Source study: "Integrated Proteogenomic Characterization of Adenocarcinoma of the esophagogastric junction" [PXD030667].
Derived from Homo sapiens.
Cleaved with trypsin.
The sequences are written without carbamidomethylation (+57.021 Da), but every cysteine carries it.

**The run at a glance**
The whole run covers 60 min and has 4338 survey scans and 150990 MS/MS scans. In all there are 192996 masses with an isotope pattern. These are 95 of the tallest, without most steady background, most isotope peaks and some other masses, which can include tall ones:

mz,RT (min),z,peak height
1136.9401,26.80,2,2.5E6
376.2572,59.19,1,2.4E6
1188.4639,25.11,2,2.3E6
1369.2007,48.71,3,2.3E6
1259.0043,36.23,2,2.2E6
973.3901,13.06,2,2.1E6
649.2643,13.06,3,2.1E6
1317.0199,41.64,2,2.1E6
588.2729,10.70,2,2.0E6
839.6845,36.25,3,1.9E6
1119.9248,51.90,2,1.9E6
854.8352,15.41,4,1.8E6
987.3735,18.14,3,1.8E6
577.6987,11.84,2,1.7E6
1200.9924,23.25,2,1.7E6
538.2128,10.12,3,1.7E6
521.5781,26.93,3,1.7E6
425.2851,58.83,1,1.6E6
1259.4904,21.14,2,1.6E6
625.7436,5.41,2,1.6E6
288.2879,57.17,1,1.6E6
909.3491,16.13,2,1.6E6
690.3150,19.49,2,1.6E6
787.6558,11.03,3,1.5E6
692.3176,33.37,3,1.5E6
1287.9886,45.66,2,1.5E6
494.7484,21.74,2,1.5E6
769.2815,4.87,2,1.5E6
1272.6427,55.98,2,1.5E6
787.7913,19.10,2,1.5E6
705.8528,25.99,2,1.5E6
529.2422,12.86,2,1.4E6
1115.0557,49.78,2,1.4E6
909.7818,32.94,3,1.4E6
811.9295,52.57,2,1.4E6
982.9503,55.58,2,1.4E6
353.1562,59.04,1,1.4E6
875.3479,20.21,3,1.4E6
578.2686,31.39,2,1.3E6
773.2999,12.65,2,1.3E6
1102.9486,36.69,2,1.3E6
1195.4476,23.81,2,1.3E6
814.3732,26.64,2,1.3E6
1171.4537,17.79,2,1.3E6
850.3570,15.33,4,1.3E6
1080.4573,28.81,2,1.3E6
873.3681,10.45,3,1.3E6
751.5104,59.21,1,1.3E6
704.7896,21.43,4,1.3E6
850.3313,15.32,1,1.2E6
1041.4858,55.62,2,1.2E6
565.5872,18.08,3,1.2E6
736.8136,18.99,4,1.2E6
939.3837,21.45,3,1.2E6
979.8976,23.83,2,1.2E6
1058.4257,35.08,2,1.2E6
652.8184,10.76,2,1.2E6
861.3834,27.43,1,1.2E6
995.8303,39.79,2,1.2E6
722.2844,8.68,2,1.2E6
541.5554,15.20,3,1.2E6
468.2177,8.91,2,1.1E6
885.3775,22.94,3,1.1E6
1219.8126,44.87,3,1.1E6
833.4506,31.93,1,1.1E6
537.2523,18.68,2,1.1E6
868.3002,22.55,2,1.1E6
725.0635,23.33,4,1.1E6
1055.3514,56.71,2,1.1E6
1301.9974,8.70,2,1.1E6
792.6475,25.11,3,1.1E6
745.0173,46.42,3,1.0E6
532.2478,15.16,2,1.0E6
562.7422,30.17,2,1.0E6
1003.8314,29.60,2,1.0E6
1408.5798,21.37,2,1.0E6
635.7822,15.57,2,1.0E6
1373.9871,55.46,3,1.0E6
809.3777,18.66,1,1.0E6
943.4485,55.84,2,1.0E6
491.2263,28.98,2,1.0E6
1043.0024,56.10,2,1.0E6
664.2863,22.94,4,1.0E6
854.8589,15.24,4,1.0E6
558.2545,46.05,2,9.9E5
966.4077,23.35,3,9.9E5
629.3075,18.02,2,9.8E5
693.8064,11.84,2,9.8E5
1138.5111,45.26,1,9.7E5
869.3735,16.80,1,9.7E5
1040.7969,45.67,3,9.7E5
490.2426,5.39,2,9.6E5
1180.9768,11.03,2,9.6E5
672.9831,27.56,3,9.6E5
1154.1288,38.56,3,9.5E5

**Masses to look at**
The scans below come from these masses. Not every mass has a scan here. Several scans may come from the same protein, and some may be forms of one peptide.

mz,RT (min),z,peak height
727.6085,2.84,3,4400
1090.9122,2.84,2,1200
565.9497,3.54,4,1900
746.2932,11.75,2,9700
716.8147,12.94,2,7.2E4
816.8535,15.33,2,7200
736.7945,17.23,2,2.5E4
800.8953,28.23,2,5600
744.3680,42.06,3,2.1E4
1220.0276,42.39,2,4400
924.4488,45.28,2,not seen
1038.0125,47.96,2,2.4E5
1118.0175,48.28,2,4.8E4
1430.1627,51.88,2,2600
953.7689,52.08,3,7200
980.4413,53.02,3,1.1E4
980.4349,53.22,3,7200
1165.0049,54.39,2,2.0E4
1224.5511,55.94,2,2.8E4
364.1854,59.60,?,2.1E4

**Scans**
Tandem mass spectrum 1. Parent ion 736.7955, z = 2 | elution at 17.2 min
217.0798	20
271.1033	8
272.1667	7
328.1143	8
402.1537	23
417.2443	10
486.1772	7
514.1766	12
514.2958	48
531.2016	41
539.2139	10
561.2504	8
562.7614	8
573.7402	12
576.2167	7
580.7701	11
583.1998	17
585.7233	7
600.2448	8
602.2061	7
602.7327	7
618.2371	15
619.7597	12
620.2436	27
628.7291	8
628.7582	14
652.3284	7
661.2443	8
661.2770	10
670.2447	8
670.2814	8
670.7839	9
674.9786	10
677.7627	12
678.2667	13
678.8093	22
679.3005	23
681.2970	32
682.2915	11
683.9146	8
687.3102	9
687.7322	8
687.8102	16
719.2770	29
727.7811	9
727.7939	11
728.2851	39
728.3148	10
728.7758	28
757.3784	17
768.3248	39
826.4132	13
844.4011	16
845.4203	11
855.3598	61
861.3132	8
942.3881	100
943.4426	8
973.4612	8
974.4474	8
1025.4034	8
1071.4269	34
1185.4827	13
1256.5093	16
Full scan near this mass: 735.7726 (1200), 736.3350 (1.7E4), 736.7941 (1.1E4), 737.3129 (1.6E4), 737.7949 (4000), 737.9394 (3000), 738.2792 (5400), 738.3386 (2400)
Interpretation: TDANESSSS[Phospho]PEIR
How sure: near certain
Protein: Lethal(3)malignant brain tumor-like protein 3 (L3MBTL3, Q96JM7)
Annotation:
m/z 217.0798: b2
m/z 417.2443: y3
m/z 514.1766: b5-NH3
m/z 514.2958: y4
m/z 531.2016: b5
m/z 618.2371: b6
m/z 619.7597: y11-H2O^2
m/z 620.2436: y11-NH3^2
m/z 628.7582: y11^2
m/z 677.7627: y12-NH3^2
m/z 678.2667: y12-NH3^2 iso1
m/z 681.2970: y5
m/z 687.8102: precursor-H3PO4^2
m/z 727.7939: precursor-H2O^2
m/z 728.2851: precursor-NH3^2
m/z 757.3784: y7-H3PO4
m/z 768.3248: y6
m/z 844.4011: y8-H3PO4
m/z 855.3598: y7
m/z 861.3132: b9-H3PO4
m/z 942.3881: y8
m/z 973.4612: y9-H3PO4
m/z 1071.4269: y9
m/z 1185.4827: y10
m/z 1256.5093: y11

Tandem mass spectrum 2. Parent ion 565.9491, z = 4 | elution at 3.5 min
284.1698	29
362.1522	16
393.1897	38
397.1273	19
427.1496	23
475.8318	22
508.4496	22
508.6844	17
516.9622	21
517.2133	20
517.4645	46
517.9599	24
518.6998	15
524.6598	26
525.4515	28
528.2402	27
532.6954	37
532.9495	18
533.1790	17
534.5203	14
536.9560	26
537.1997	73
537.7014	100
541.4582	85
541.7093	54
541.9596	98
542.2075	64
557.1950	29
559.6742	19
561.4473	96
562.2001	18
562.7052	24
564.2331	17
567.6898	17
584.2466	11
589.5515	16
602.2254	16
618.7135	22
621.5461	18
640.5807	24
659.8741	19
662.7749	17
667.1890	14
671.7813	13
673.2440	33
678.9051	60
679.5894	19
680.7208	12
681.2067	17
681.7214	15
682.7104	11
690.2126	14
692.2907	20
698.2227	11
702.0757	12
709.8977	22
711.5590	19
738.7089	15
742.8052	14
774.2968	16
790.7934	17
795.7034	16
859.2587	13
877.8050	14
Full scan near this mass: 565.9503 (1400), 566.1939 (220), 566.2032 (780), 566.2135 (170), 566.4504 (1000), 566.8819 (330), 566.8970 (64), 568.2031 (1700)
Interpretation: KDDSHS[Phospho]AEDS[Phospho]EDEKEDHK
How sure: likely
Competing matches: KDDS[Phospho]HSAEDS[Phospho]EDEKEDHK (long shot)
These differ only in where the modification sits.
Protein: Nuclear ubiquitous casein and cyclin-dependent kinase substrate 1 (NUCKS1, Q9H1E3)
Annotation, taking the likeliest candidate:
m/z 284.1698: y2
m/z 362.1522: b7-H3PO4^2
m/z 393.1897: y6^2
m/z 524.6598: b9-NH3^2
m/z 528.2402: y4
m/z 533.1790: b9^2
m/z 541.4582: precursor-H3PO4^4
m/z 541.7093: precursor-H3PO4^4 iso1
m/z 541.9596: precursor-H3PO4^4 iso2
m/z 542.2075: precursor-H3PO4^4 iso3
m/z 561.4473: precursor-H2O^4
m/z 567.6898: b10-H3PO4^2
m/z 621.5461: b15^3
m/z 659.8741: b16^3
m/z 671.7813: y11-H3PO4^2
m/z 681.2067: b11^2
m/z 711.5590: y17^3
m/z 738.7089: b12^2
m/z 790.7934: y13-H3PO4^2

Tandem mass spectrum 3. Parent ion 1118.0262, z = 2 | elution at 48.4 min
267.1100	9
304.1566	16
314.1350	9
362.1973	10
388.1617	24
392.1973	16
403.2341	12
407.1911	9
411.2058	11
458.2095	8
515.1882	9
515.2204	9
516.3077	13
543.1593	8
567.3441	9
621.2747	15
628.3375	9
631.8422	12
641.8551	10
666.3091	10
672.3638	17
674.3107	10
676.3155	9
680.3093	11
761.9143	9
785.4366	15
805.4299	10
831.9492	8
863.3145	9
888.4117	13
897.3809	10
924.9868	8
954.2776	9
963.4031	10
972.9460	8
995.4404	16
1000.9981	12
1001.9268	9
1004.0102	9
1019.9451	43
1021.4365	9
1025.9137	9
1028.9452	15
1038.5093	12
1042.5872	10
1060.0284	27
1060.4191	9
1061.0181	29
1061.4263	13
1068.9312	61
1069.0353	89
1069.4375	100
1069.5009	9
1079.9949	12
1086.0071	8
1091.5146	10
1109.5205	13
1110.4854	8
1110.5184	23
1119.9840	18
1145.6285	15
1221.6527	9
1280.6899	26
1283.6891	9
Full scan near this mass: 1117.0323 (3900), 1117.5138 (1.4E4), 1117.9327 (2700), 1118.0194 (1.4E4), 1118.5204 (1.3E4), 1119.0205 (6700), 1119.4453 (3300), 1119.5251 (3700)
Interpretation: CQVS[Phospho]ASELHTSGILGPETLR
How sure: likely
Competing matches: CQVSAS[Phospho]ELHTSGILGPETLR (long shot)
These differ only in where the modification sits.
Protein: Epiplakin (EPPK1, P58107)
Annotation, taking the likeliest candidate:
m/z 388.1617: b3
m/z 631.8422: y12-H2O^2
m/z 672.3638: y6
m/z 761.9143: y14^2
m/z 785.4366: y7
m/z 805.4299: y15^2
m/z 831.9492: y16-H2O^2
m/z 924.9868: y18-H3PO4^2
m/z 1042.5872: y10
m/z 1069.0353: precursor-H3PO4^2
m/z 1109.5205: precursor-NH3^2
m/z 1280.6899: y12

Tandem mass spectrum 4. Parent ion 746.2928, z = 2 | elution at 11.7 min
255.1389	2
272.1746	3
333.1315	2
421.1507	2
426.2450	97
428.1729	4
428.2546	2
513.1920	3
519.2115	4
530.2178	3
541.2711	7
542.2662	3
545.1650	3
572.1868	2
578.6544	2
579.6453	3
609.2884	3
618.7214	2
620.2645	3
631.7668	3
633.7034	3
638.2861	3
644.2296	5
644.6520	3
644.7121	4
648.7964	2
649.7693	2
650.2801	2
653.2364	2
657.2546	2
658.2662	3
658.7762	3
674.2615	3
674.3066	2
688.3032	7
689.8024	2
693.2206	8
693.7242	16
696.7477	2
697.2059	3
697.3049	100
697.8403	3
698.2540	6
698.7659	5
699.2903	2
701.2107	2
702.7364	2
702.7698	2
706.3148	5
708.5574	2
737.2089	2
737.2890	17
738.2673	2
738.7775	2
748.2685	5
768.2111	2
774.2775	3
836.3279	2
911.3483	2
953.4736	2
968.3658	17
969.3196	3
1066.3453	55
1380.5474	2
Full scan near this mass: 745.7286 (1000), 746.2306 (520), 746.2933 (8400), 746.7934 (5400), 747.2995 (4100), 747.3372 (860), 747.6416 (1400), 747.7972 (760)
Interpretation: GPEGDGS[Phospho]RDDPGPR
How sure: very likely
Protein: Isoform 2 of Ubiquitin carboxyl-terminal hydrolase 19 (USP19, O94966-2)
Annotation:
m/z 272.1746: y2
m/z 426.2450: y4
m/z 513.1920: b6
m/z 541.2711: y5
m/z 620.2645: y12-H3PO4^2
m/z 638.2861: y6-H2O
m/z 697.3049: precursor-H3PO4^2
m/z 737.2890: precursor-H2O^2
m/z 968.3658: b10-H3PO4
m/z 1066.3453: b10

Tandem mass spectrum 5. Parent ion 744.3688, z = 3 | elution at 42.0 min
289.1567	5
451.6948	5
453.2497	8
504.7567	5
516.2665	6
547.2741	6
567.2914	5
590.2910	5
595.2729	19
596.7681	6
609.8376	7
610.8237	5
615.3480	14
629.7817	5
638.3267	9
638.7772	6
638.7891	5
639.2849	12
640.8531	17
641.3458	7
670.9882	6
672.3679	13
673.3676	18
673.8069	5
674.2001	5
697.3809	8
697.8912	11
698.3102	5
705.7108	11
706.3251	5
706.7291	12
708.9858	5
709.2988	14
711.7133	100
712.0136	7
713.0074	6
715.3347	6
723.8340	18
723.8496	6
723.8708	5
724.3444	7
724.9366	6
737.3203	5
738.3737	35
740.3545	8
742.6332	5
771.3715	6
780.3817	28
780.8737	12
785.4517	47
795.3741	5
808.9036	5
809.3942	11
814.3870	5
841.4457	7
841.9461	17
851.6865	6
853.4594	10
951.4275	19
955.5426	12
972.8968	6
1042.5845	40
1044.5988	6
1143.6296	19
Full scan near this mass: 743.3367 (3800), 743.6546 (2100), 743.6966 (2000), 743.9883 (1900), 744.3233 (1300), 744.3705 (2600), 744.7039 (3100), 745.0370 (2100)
Interpretation: RQVS[Phospho]ASELHTSGILGPETLR
How sure: likely
Competing matches: RQVSAS[Phospho]ELHTSGILGPETLR (long shot)
These differ only in where the modification sits.
Protein: Epiplakin (EPPK1, P58107)
Annotation, taking the likeliest candidate:
m/z 453.2497: b4-H3PO4
m/z 595.2729: b10^2
m/z 615.3480: y5
m/z 629.7817: b11-H2O^2
m/z 638.7891: b11^2
m/z 640.8531: y12^2
m/z 672.3679: y6
m/z 697.3809: y13^2
m/z 709.2988: b6
m/z 711.7133: precursor-H3PO4^3
m/z 715.3347: b13-NH3^2
m/z 723.8340: b13^2
m/z 738.3737: precursor-H2O^3
m/z 740.3545: b7-H3PO4
m/z 771.3715: b14-H2O^2
m/z 780.3817: b14^2
m/z 785.4517: y7
m/z 808.9036: b15^2
m/z 853.4594: b8-H3PO4
m/z 951.4275: b8
m/z 955.5426: y9
m/z 1042.5845: y10
m/z 1143.6296: y11

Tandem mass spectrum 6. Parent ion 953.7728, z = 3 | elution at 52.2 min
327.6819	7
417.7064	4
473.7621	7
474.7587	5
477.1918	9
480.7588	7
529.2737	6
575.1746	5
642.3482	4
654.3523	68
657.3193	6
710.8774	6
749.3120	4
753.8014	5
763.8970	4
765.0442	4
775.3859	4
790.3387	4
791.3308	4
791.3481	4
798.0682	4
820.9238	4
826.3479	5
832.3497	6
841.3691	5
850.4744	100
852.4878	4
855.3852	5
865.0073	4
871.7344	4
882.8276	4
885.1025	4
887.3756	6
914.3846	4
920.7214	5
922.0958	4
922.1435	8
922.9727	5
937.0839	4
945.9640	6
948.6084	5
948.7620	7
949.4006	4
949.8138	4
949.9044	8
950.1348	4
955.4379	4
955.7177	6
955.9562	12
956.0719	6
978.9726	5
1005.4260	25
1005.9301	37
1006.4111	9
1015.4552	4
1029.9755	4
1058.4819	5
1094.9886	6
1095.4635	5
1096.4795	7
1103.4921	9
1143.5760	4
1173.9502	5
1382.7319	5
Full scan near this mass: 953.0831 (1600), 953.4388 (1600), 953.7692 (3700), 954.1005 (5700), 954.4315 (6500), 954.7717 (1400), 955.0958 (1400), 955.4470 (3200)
Interpretation: TYETPPPSPGLDPTFS[Phospho]NQPVPPDAVR
How sure: long shot
Competing matches: TYET[Phospho]PPPSPGLDPTFSNQPVPPDAVR (long shot); T[Phospho]YETPPPSPGLDPTFSNQPVPPDAVR (long shot)
These differ only in where the modification sits.
Protein: MAGUK p55 subfamily member 2 (MPP2, Q14168), if the peptide is right
Annotation, taking the likeliest candidate:
m/z 327.6819: y6^2
m/z 477.1918: b4-H2O
m/z 480.7588: y9-H2O^2
m/z 654.3523: y6
m/z 850.4744: y8
m/z 855.3852: b8-H2O

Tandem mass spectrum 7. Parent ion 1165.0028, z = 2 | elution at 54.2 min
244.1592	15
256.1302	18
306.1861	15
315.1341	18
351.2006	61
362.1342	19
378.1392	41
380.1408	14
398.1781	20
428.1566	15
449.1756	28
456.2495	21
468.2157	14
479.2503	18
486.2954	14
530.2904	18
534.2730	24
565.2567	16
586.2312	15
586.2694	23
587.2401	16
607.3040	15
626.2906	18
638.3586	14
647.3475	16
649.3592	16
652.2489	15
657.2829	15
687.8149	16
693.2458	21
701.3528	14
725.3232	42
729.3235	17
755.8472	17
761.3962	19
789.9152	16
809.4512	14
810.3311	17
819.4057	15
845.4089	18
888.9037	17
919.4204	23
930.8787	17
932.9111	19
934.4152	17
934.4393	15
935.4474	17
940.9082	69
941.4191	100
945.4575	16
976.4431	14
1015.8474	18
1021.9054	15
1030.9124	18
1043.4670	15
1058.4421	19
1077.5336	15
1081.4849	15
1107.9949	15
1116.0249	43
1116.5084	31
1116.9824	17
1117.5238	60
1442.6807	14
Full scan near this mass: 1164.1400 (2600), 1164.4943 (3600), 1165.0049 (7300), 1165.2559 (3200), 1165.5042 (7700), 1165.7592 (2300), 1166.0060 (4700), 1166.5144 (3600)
Interpretation: S[Phospho]PLAPSEGAGSDVFDGDLGMGAAK
How sure: very likely
Protein: Receptor tyrosine-protein kinase erbB-2 (ERBB2, P04626)
Annotation:
m/z 256.1302: int. APS
m/z 351.2006: b4-H3PO4
m/z 378.1392: b3
m/z 449.1756: b4
m/z 534.2730: y6
m/z 647.3475: y7
m/z 755.8472: y16^2
m/z 819.4057: y9
m/z 934.4393: y10
m/z 935.4474: y10 iso1
m/z 940.9082: y20^2
m/z 976.4431: y21^2
m/z 1081.4849: y11
m/z 1116.0249: precursor-H3PO4^2

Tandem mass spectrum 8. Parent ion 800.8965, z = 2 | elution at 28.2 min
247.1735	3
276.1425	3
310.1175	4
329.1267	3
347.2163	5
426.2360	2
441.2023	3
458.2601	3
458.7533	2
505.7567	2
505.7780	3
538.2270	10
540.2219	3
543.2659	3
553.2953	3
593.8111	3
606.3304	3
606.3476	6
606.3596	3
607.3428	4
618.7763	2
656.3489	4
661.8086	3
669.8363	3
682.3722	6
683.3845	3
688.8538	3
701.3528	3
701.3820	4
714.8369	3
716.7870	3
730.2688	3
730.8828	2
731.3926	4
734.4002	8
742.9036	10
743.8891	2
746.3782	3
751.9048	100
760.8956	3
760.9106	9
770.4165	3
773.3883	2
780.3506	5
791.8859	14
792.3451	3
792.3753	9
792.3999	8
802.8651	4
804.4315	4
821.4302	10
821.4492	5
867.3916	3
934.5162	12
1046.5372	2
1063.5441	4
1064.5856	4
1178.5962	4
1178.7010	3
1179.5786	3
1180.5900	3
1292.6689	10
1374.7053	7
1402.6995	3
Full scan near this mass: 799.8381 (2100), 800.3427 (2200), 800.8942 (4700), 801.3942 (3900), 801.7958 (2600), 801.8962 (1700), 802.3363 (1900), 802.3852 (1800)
Interpretation: KT[Phospho]LDELSQGTTTVK
How sure: near certain
Protein: Epiplakin (EPPK1, P58107)
Annotation:
m/z 310.1175: b2
m/z 458.7533: y9-H2O^2
m/z 538.2270: b4
m/z 606.3476: y6
m/z 618.7763: b11-H2O^2
m/z 682.3722: b6-H3PO4
m/z 734.4002: y7
m/z 751.9048: precursor-H3PO4^2
m/z 780.3506: b6
m/z 791.8859: precursor-H2O^2
m/z 792.3753: precursor-NH3^2
m/z 821.4302: y8
m/z 867.3916: b7
m/z 934.5162: y9
m/z 1046.5372: y10-NH3
m/z 1063.5441: y10
m/z 1178.5962: y11
m/z 1374.7053: y13-H3PO4

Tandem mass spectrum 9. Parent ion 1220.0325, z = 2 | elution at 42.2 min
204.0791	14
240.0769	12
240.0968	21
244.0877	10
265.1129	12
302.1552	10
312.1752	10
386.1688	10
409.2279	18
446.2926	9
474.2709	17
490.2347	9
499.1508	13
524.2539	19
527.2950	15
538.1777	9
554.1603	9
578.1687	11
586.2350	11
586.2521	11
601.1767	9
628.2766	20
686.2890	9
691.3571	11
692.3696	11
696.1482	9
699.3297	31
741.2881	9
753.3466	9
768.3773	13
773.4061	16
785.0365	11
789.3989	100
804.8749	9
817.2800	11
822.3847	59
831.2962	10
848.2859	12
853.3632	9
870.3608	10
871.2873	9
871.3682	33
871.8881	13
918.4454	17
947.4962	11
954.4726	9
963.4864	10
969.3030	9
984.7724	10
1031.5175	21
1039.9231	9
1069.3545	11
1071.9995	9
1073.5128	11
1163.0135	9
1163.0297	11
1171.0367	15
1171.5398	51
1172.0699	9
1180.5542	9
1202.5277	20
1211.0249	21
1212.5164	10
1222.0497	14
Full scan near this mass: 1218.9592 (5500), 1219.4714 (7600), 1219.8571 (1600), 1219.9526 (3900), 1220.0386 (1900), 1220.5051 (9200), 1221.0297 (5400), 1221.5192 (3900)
Interpretation: CQEN[Deamidated]GQELS[Phospho]PIALEPGPEPHR
How sure: toss-up
Competing matches: CQENGQELS[Phospho]PIALEPGPEPHR selected as M+1 (long shot); CQENGQ[Deamidated]ELS[Phospho]PIALEPGPEPHR (long shot); CQ[Deamidated]ENGQELS[Phospho]PIALEPGPEPHR (long shot)
The 1 Da shift has two readings: isotope or deamidation.
Protein: Isoform 2 of Ubiquitin carboxyl-terminal hydrolase 19 (USP19, O94966-2), if the peptide is right
Annotation, taking the likeliest candidate:
m/z 312.1752: y2
m/z 409.2279: y3
m/z 691.3571: y13-H3PO4^2
m/z 789.3989: y7
m/z 918.4454: y8
m/z 1031.5175: y9
m/z 1171.0367: precursor-H3PO4^2
m/z 1211.0249: precursor-H2O^2

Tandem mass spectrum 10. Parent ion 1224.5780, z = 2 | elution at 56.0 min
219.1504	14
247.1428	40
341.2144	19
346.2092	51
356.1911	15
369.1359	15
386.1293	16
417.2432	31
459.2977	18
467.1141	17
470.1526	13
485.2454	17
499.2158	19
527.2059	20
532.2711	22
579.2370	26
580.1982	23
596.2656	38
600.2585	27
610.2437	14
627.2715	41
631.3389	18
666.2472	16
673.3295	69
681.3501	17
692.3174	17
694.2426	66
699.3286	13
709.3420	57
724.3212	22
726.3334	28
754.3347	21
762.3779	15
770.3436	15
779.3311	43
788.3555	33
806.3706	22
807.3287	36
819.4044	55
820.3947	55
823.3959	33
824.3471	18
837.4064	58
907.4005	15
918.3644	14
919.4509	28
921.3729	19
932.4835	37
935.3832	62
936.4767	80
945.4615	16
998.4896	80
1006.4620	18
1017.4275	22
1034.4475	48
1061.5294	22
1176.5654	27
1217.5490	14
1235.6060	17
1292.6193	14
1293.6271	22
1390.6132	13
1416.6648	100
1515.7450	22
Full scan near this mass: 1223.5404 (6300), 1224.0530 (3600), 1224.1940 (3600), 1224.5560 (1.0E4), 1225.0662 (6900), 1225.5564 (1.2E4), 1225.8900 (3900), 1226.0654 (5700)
Interpretation: FVVIQNEDLGPAS[Phospho]PLDSTFYR
How sure: near certain
Protein: Receptor tyrosine-protein kinase erbB-2 (ERBB2, P04626)
Annotation:
m/z 219.1504: a2
m/z 247.1428: b2
m/z 341.2144: int. VIQ
m/z 346.2092: b3
m/z 356.1911: int. IQN
m/z 459.2977: b4
m/z 485.2454: y3
m/z 499.2158: int. STFY
m/z 610.2437: y10-NH3^2
m/z 673.3295: y5
m/z 770.3436: y6-H2O
m/z 788.3555: y6
m/z 945.4615: b8
m/z 998.4896: y8
m/z 1235.6060: y11-H3PO4
m/z 1292.6193: y12-H3PO4
m/z 1390.6132: y12

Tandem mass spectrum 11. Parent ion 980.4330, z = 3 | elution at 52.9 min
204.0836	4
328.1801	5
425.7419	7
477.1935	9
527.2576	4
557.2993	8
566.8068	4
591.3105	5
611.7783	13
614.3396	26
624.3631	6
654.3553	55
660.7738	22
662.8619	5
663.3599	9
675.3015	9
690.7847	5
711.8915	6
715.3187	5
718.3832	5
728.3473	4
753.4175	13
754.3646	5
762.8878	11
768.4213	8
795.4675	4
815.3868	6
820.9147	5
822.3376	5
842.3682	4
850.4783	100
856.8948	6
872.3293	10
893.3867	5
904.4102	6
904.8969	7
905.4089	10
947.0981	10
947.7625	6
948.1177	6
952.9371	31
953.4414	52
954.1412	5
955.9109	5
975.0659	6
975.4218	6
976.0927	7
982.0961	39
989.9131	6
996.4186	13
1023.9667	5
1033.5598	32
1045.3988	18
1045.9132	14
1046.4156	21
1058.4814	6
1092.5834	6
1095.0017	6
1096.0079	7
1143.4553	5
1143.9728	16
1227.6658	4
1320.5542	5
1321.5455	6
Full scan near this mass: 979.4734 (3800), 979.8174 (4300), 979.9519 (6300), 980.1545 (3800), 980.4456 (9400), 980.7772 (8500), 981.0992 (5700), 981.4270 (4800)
Interpretation: TYET[Phospho]PPPS[Phospho]PGLDPTFSNQPVPPDAVR
How sure: toss-up
Competing matches: T[Phospho]YETPPPS[Phospho]PGLDPTFSNQPVPPDAVR (long shot)
These differ only in where the modification sits.
Protein: MAGUK p55 subfamily member 2 (MPP2, Q14168), if the peptide is right
Annotation, taking the likeliest candidate:
m/z 425.7419: y8^2
m/z 477.1935: b4-H3PO4
m/z 557.2993: y5
m/z 654.3553: y6
m/z 753.4175: y7
m/z 762.8878: y14^2
m/z 850.4783: y8
m/z 947.7625: precursor-H3PO4^3
m/z 1092.5834: y10

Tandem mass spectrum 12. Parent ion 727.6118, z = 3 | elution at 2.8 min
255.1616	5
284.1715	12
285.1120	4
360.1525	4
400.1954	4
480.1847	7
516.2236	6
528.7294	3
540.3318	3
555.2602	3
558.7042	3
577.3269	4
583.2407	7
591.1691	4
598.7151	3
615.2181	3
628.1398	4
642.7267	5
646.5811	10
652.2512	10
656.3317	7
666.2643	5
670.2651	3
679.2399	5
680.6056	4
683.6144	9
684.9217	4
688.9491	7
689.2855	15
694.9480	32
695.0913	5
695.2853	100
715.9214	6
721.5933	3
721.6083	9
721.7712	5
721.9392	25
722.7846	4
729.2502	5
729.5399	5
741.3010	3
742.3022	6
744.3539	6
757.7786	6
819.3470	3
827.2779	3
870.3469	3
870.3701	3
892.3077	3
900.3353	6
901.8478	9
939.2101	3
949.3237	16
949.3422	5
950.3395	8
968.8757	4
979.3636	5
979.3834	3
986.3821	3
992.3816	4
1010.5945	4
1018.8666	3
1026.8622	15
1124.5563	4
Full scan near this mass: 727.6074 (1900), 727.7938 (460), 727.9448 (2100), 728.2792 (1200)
Interpretation: KDDSHSAEDS[Phospho]EDEKEDHK
How sure: very likely
Protein: Nuclear ubiquitous casein and cyclin-dependent kinase substrate 1 (NUCKS1, Q9H1E3)
Annotation:
m/z 284.1715: y2
m/z 583.2407: b5
m/z 598.7151: y9^2
m/z 656.3317: y5
m/z 670.2651: b6
m/z 694.9480: precursor-H3PO4^3
m/z 721.6083: precursor-H2O^3
m/z 721.9392: precursor-NH3^3
m/z 741.3010: b7
m/z 819.3470: y14-H3PO4^2
m/z 827.2779: b14^2
m/z 870.3701: b8
m/z 900.3353: b16-H3PO4^2
m/z 949.3422: b16^2
m/z 968.8757: b17-H3PO4^2
m/z 1026.8622: y17^2

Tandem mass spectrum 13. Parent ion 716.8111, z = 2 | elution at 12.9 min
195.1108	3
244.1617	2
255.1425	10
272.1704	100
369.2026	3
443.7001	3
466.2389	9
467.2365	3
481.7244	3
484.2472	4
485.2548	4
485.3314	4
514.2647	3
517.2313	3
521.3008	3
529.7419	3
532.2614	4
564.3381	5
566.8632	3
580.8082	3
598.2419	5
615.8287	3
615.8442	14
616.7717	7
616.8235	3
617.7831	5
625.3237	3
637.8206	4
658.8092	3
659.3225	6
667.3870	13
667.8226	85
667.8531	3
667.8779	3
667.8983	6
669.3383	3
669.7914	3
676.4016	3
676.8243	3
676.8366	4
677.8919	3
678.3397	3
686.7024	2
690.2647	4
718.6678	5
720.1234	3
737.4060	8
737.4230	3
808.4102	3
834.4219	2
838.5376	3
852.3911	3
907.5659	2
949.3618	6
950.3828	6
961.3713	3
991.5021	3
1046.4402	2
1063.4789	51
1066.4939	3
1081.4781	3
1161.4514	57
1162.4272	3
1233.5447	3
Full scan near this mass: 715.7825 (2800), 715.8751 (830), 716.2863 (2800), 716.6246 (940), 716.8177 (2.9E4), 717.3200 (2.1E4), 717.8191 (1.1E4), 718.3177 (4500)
Interpretation: AEAEAGS[Phospho]PRPDPR
How sure: near certain
Protein: Epiplakin (EPPK1, P58107)
Annotation:
m/z 255.1425: y2-NH3
m/z 272.1704: y2
m/z 369.2026: y6^2
m/z 443.7001: y7-H2O^2
m/z 466.2389: y4-H2O
m/z 484.2472: y4
m/z 532.2614: y10-H3PO4^2
m/z 598.2419: b7-H3PO4
m/z 616.7717: y11^2
m/z 667.8226: precursor-H3PO4^2
m/z 737.4060: y6
m/z 949.3618: b9
m/z 1046.4402: b10
m/z 1063.4789: b11-H3PO4
m/z 1161.4514: b11

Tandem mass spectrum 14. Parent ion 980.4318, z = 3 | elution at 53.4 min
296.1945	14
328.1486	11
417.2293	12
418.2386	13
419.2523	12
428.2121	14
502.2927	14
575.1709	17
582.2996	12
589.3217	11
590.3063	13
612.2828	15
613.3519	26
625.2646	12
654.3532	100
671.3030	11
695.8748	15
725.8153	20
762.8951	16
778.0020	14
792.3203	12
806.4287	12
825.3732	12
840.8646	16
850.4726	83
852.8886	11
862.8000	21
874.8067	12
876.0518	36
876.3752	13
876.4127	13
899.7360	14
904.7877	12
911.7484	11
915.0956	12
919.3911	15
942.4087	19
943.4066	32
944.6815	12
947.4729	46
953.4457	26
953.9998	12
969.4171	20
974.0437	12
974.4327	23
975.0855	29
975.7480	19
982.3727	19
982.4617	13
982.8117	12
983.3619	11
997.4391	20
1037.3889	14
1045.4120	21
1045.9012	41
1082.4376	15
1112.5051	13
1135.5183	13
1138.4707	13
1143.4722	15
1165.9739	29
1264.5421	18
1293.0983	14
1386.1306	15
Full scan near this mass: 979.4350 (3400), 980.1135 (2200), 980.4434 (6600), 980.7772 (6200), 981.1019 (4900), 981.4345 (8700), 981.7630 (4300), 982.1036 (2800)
Interpretation: TYET[Phospho]PPPS[Phospho]PGLDPTFSNQPVPPDAVR
How sure: toss-up
Competing matches: T[Phospho]YETPPPS[Phospho]PGLDPTFSNQPVPPDAVR (long shot); TYET[Phospho]PPPSPGLDPTFS[Phospho]NQPVPPDAVR (long shot)
These differ only in where the modification sits.
Protein: MAGUK p55 subfamily member 2 (MPP2, Q14168), if the peptide is right
Annotation, taking the likeliest candidate:
m/z 417.2293: y8-NH3^2
m/z 575.1709: b4
m/z 590.3063: y11^2
m/z 654.3532: y6
m/z 671.3030: b6-H3PO4
m/z 762.8951: y14^2
m/z 850.4726: y8
m/z 974.4327: precursor-H2O^3

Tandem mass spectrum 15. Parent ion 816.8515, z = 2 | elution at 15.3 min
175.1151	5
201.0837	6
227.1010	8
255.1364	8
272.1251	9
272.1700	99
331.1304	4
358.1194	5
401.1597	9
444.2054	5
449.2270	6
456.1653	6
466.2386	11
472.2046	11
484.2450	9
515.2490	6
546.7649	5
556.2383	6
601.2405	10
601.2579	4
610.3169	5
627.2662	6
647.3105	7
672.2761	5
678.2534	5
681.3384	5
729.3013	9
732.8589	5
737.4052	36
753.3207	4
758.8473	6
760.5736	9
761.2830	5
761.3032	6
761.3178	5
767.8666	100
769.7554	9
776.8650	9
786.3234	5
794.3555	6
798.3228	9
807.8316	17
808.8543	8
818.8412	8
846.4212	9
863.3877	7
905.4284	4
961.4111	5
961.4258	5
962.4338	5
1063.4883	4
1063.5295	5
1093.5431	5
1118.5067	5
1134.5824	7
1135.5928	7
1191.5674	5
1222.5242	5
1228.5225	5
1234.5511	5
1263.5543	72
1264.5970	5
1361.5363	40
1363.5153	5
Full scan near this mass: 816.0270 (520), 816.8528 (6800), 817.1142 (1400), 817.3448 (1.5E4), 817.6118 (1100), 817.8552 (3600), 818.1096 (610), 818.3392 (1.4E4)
Against scan 13, this peptide measures about 200.08 Da heavier. The peaks in common include that scan's y2, y4 and y6. Moved by the same mass: scan 13's b11 to 1361.5363 (b13 here).
Interpretation: AEAEAEAGS[Phospho]PRPDPR
How sure: near certain
Protein: Epiplakin (EPPK1, P58107)
Annotation:
m/z 175.1151: y1
m/z 201.0837: b2
m/z 272.1251: b3
m/z 272.1700: y2
m/z 401.1597: b4
m/z 444.2054: a5
m/z 466.2386: y4-H2O
m/z 472.2046: b5
m/z 484.2450: y4
m/z 601.2405: b6
m/z 672.2761: b7
m/z 729.3013: b8
m/z 737.4052: y6
m/z 767.8666: precursor-H3PO4^2
m/z 798.3228: b9-H3PO4
m/z 807.8316: precursor-H2O^2
m/z 961.4258: y8
m/z 962.4338: y8 iso1
m/z 1063.5295: y10-H3PO4
m/z 1134.5824: y11-H3PO4
m/z 1135.5928: y11-H3PO4 iso1
m/z 1228.5225: b12-H2O
m/z 1263.5543: b13-H3PO4
m/z 1361.5363: b13

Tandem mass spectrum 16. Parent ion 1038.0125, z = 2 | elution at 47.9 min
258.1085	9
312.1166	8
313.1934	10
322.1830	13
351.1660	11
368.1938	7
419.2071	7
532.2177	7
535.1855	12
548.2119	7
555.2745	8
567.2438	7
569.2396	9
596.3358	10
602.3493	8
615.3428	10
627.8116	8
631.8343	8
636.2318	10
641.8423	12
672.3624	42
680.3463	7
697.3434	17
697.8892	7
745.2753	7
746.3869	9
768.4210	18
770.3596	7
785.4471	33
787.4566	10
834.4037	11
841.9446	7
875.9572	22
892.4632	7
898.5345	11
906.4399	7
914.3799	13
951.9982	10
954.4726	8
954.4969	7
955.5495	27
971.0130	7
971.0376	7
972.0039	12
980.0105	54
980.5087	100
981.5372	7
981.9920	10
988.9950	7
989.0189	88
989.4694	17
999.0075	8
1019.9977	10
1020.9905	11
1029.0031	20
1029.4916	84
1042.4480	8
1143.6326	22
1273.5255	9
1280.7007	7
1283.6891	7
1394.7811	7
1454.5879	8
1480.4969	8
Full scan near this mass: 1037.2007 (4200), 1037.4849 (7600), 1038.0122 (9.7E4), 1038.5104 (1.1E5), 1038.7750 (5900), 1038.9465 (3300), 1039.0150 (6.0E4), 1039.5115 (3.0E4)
Interpretation: QVS[Phospho]ASELHTSGILGPETLR
How sure: toss-up
Competing matches: QVSAS[Phospho]ELHTSGILGPETLR (toss-up)
These differ only in where the modification sits.
Protein: Epiplakin (EPPK1, P58107)
Annotation, taking the likeliest candidate:
m/z 368.1938: b4-H3PO4
m/z 535.1855: b5-H2O
m/z 615.3428: y5
m/z 631.8343: y12-H2O^2
m/z 672.3624: y6
m/z 697.3434: b7-H3PO4
m/z 768.4210: y7-NH3
m/z 770.3596: b15-H2O^2
m/z 785.4471: y7
m/z 834.4037: b8-H3PO4
m/z 898.5345: y8
m/z 914.3799: b8-H2O
m/z 955.5495: y9
m/z 989.0189: precursor-H3PO4^2
m/z 1029.0031: precursor-H2O^2
m/z 1029.4916: precursor-NH3^2
m/z 1143.6326: y11
m/z 1273.5255: b12-NH3
m/z 1280.7007: y12

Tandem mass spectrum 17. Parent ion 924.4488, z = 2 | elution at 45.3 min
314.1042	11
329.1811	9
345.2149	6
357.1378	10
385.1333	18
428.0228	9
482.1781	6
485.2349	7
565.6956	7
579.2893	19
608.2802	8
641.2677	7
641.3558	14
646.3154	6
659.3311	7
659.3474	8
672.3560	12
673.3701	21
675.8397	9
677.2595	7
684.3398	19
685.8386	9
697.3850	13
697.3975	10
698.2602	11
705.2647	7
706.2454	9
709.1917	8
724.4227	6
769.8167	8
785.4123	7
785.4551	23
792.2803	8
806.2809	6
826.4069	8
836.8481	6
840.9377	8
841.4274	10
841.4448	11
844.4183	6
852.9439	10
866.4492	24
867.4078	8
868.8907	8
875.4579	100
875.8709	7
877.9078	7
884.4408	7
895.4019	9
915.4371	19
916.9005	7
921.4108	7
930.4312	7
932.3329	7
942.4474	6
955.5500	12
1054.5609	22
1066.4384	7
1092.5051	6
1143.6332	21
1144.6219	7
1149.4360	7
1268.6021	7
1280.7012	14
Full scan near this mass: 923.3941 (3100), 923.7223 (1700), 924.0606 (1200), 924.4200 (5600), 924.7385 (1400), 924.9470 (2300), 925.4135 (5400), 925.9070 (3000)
Interpretation: S[Phospho]ASELHTSGILGPETLR
How sure: likely
Competing matches: SAS[Phospho]ELHTSGILGPETLR (long shot)
These differ only in where the modification sits.
Protein: Epiplakin (EPPK1, P58107)
Annotation, taking the likeliest candidate:
m/z 357.1378: b4-H3PO4
m/z 608.2802: b12-H2O^2
m/z 672.3560: y6
m/z 697.3975: y13^2
m/z 705.2647: b6
m/z 785.4551: y7
m/z 840.9377: y16^2
m/z 841.4448: y16^2 iso1
m/z 875.4579: precursor-H3PO4^2
m/z 915.4371: precursor-H2O^2
m/z 932.3329: b9-H2O
m/z 955.5500: y9
m/z 1143.6332: y11
m/z 1280.7012: y12

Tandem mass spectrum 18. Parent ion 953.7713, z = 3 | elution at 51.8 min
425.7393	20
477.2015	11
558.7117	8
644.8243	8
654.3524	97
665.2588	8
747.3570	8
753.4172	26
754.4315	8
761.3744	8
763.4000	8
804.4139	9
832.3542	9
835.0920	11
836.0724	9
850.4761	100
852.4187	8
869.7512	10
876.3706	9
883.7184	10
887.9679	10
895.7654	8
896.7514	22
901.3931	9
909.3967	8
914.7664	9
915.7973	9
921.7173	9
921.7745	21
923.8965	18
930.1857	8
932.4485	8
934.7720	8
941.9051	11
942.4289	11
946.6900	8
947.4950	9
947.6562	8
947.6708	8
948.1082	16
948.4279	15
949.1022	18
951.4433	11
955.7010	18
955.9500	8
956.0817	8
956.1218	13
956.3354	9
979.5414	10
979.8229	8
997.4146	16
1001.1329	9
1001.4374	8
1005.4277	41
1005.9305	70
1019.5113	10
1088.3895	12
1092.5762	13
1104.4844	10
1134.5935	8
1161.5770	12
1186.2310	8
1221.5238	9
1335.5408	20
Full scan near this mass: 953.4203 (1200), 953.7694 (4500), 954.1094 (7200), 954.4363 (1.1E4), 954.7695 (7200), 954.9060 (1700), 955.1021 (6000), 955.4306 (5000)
Interpretation: TYETPPPSPGLDPTFS[Phospho]NQPVPPDAVR
How sure: long shot
Competing matches: TYETPPPS[Phospho]PGLDPTFSNQPVPPDAVR (long shot); TYET[Phospho]PPPSPGLDPTFSNQPVPPDAVR (long shot)
These differ only in where the modification sits.
Protein: MAGUK p55 subfamily member 2 (MPP2, Q14168), if the peptide is right
Annotation, taking the likeliest candidate:
m/z 425.7393: y8^2
m/z 477.2015: b4-H2O
m/z 654.3524: y6
m/z 753.4172: y7
m/z 850.4761: y8
m/z 948.1082: precursor-NH3^3
m/z 1092.5762: y10
m/z 1161.5770: y11-H3PO4

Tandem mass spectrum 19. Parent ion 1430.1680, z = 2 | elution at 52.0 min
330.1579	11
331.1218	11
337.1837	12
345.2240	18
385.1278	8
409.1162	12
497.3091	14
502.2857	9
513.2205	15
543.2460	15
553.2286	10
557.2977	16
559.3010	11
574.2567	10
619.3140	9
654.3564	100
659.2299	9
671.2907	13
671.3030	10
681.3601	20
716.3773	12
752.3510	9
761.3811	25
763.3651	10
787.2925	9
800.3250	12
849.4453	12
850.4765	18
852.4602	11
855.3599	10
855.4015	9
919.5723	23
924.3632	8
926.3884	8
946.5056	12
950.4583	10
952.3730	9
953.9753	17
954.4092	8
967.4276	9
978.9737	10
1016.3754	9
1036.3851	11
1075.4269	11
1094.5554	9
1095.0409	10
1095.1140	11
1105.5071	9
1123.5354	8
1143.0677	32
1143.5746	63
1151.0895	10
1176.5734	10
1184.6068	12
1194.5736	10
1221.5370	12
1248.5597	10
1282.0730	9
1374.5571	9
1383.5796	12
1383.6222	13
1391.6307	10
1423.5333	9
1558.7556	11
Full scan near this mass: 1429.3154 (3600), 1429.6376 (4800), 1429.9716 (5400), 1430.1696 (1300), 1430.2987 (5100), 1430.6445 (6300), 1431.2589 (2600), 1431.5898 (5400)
Interpretation: T[Phospho]YETPPPSPGLDPTFSNQPVPPDAVR
How sure: toss-up
Competing matches: TYET[Phospho]PPPSPGLDPTFSNQPVPPDAVR (toss-up)
These differ only in where the modification sits.
Protein: MAGUK p55 subfamily member 2 (MPP2, Q14168)
Annotation, taking the likeliest candidate:
m/z 345.2240: y3
m/z 557.2977: y5
m/z 574.2567: b5-H3PO4
m/z 654.3564: y6
m/z 671.3030: b6-H3PO4
m/z 850.4765: y8
m/z 953.9753: y18^2
m/z 1094.5554: y21^2
m/z 1143.0677: y22^2
m/z 1143.5746: y22^2 iso1
m/z 1184.6068: y23-H2O^2

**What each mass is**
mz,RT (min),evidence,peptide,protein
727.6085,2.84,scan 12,KDDSHSAEDS[Phospho]EDEKEDHK,NUCKS1
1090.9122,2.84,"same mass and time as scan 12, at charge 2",KDDSHSAEDS[Phospho]EDEKEDHK,NUCKS1
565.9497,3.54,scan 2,KDDSHS[Phospho]AEDS[Phospho]EDEKEDHK (site uncertain),NUCKS1
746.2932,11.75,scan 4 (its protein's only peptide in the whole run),GPEGDGS[Phospho]RDDPGPR,USP19 (rests on one peptide)
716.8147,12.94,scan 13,AEAEAGS[Phospho]PRPDPR,EPPK1
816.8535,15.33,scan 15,AEAEAEAGS[Phospho]PRPDPR,EPPK1
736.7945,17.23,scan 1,TDANESSSS[Phospho]PEIR,L3MBTL3
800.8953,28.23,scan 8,KT[Phospho]LDELSQGTTTVK,EPPK1
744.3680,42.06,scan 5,RQVS[Phospho]ASELHTSGILGPETLR (site uncertain),EPPK1
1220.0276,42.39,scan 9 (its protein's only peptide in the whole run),CQEN[Deamidated]GQELS[Phospho]PIALEPGPEPHR (only a guess),"USP19, if the peptide is right (rests on one peptide)"
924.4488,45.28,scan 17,S[Phospho]ASELHTSGILGPETLR (site uncertain),EPPK1
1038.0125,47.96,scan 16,QVS[Phospho]ASELHTSGILGPETLR (site uncertain),EPPK1
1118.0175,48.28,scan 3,CQVS[Phospho]ASELHTSGILGPETLR (site uncertain),EPPK1
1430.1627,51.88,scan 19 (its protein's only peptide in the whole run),T[Phospho]YETPPPSPGLDPTFSNQPVPPDAVR (site uncertain),MPP2 (rests on one peptide)
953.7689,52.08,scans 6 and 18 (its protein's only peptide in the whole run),TYETPPPSPGLDPTFS[Phospho]NQPVPPDAVR (only a guess),"MPP2, if the peptide is right (rests on one peptide)"
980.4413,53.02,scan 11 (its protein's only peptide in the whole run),TYET[Phospho]PPPS[Phospho]PGLDPTFSNQPVPPDAVR (uncertain),"MPP2, if the peptide is right (rests on one peptide)"
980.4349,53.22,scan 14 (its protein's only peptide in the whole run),TYET[Phospho]PPPS[Phospho]PGLDPTFSNQPVPPDAVR (only a guess),"MPP2, if the peptide is right (rests on one peptide)"
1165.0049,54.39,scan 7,S[Phospho]PLAPSEGAGSDVFDGDLGMGAAK,ERBB2
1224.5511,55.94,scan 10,FVVIQNEDLGPAS[Phospho]PLDSTFYR,ERBB2
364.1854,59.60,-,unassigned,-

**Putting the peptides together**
- Scans 3, 5, 8, 13, 15, 16 and 17: 7 peptides of Epiplakin (EPPK1, P58107). These scans cover residues 1542-1555, 2502-2514, 2715-2734, 3246-3265 and 4637-4651 of its 5088 residues.
- Scans 7 and 10: 2 peptides of Receptor tyrosine-protein kinase erbB-2 (ERBB2, P04626). These scans cover residues 986-1006 and 1073-1096 of its 1255 residues.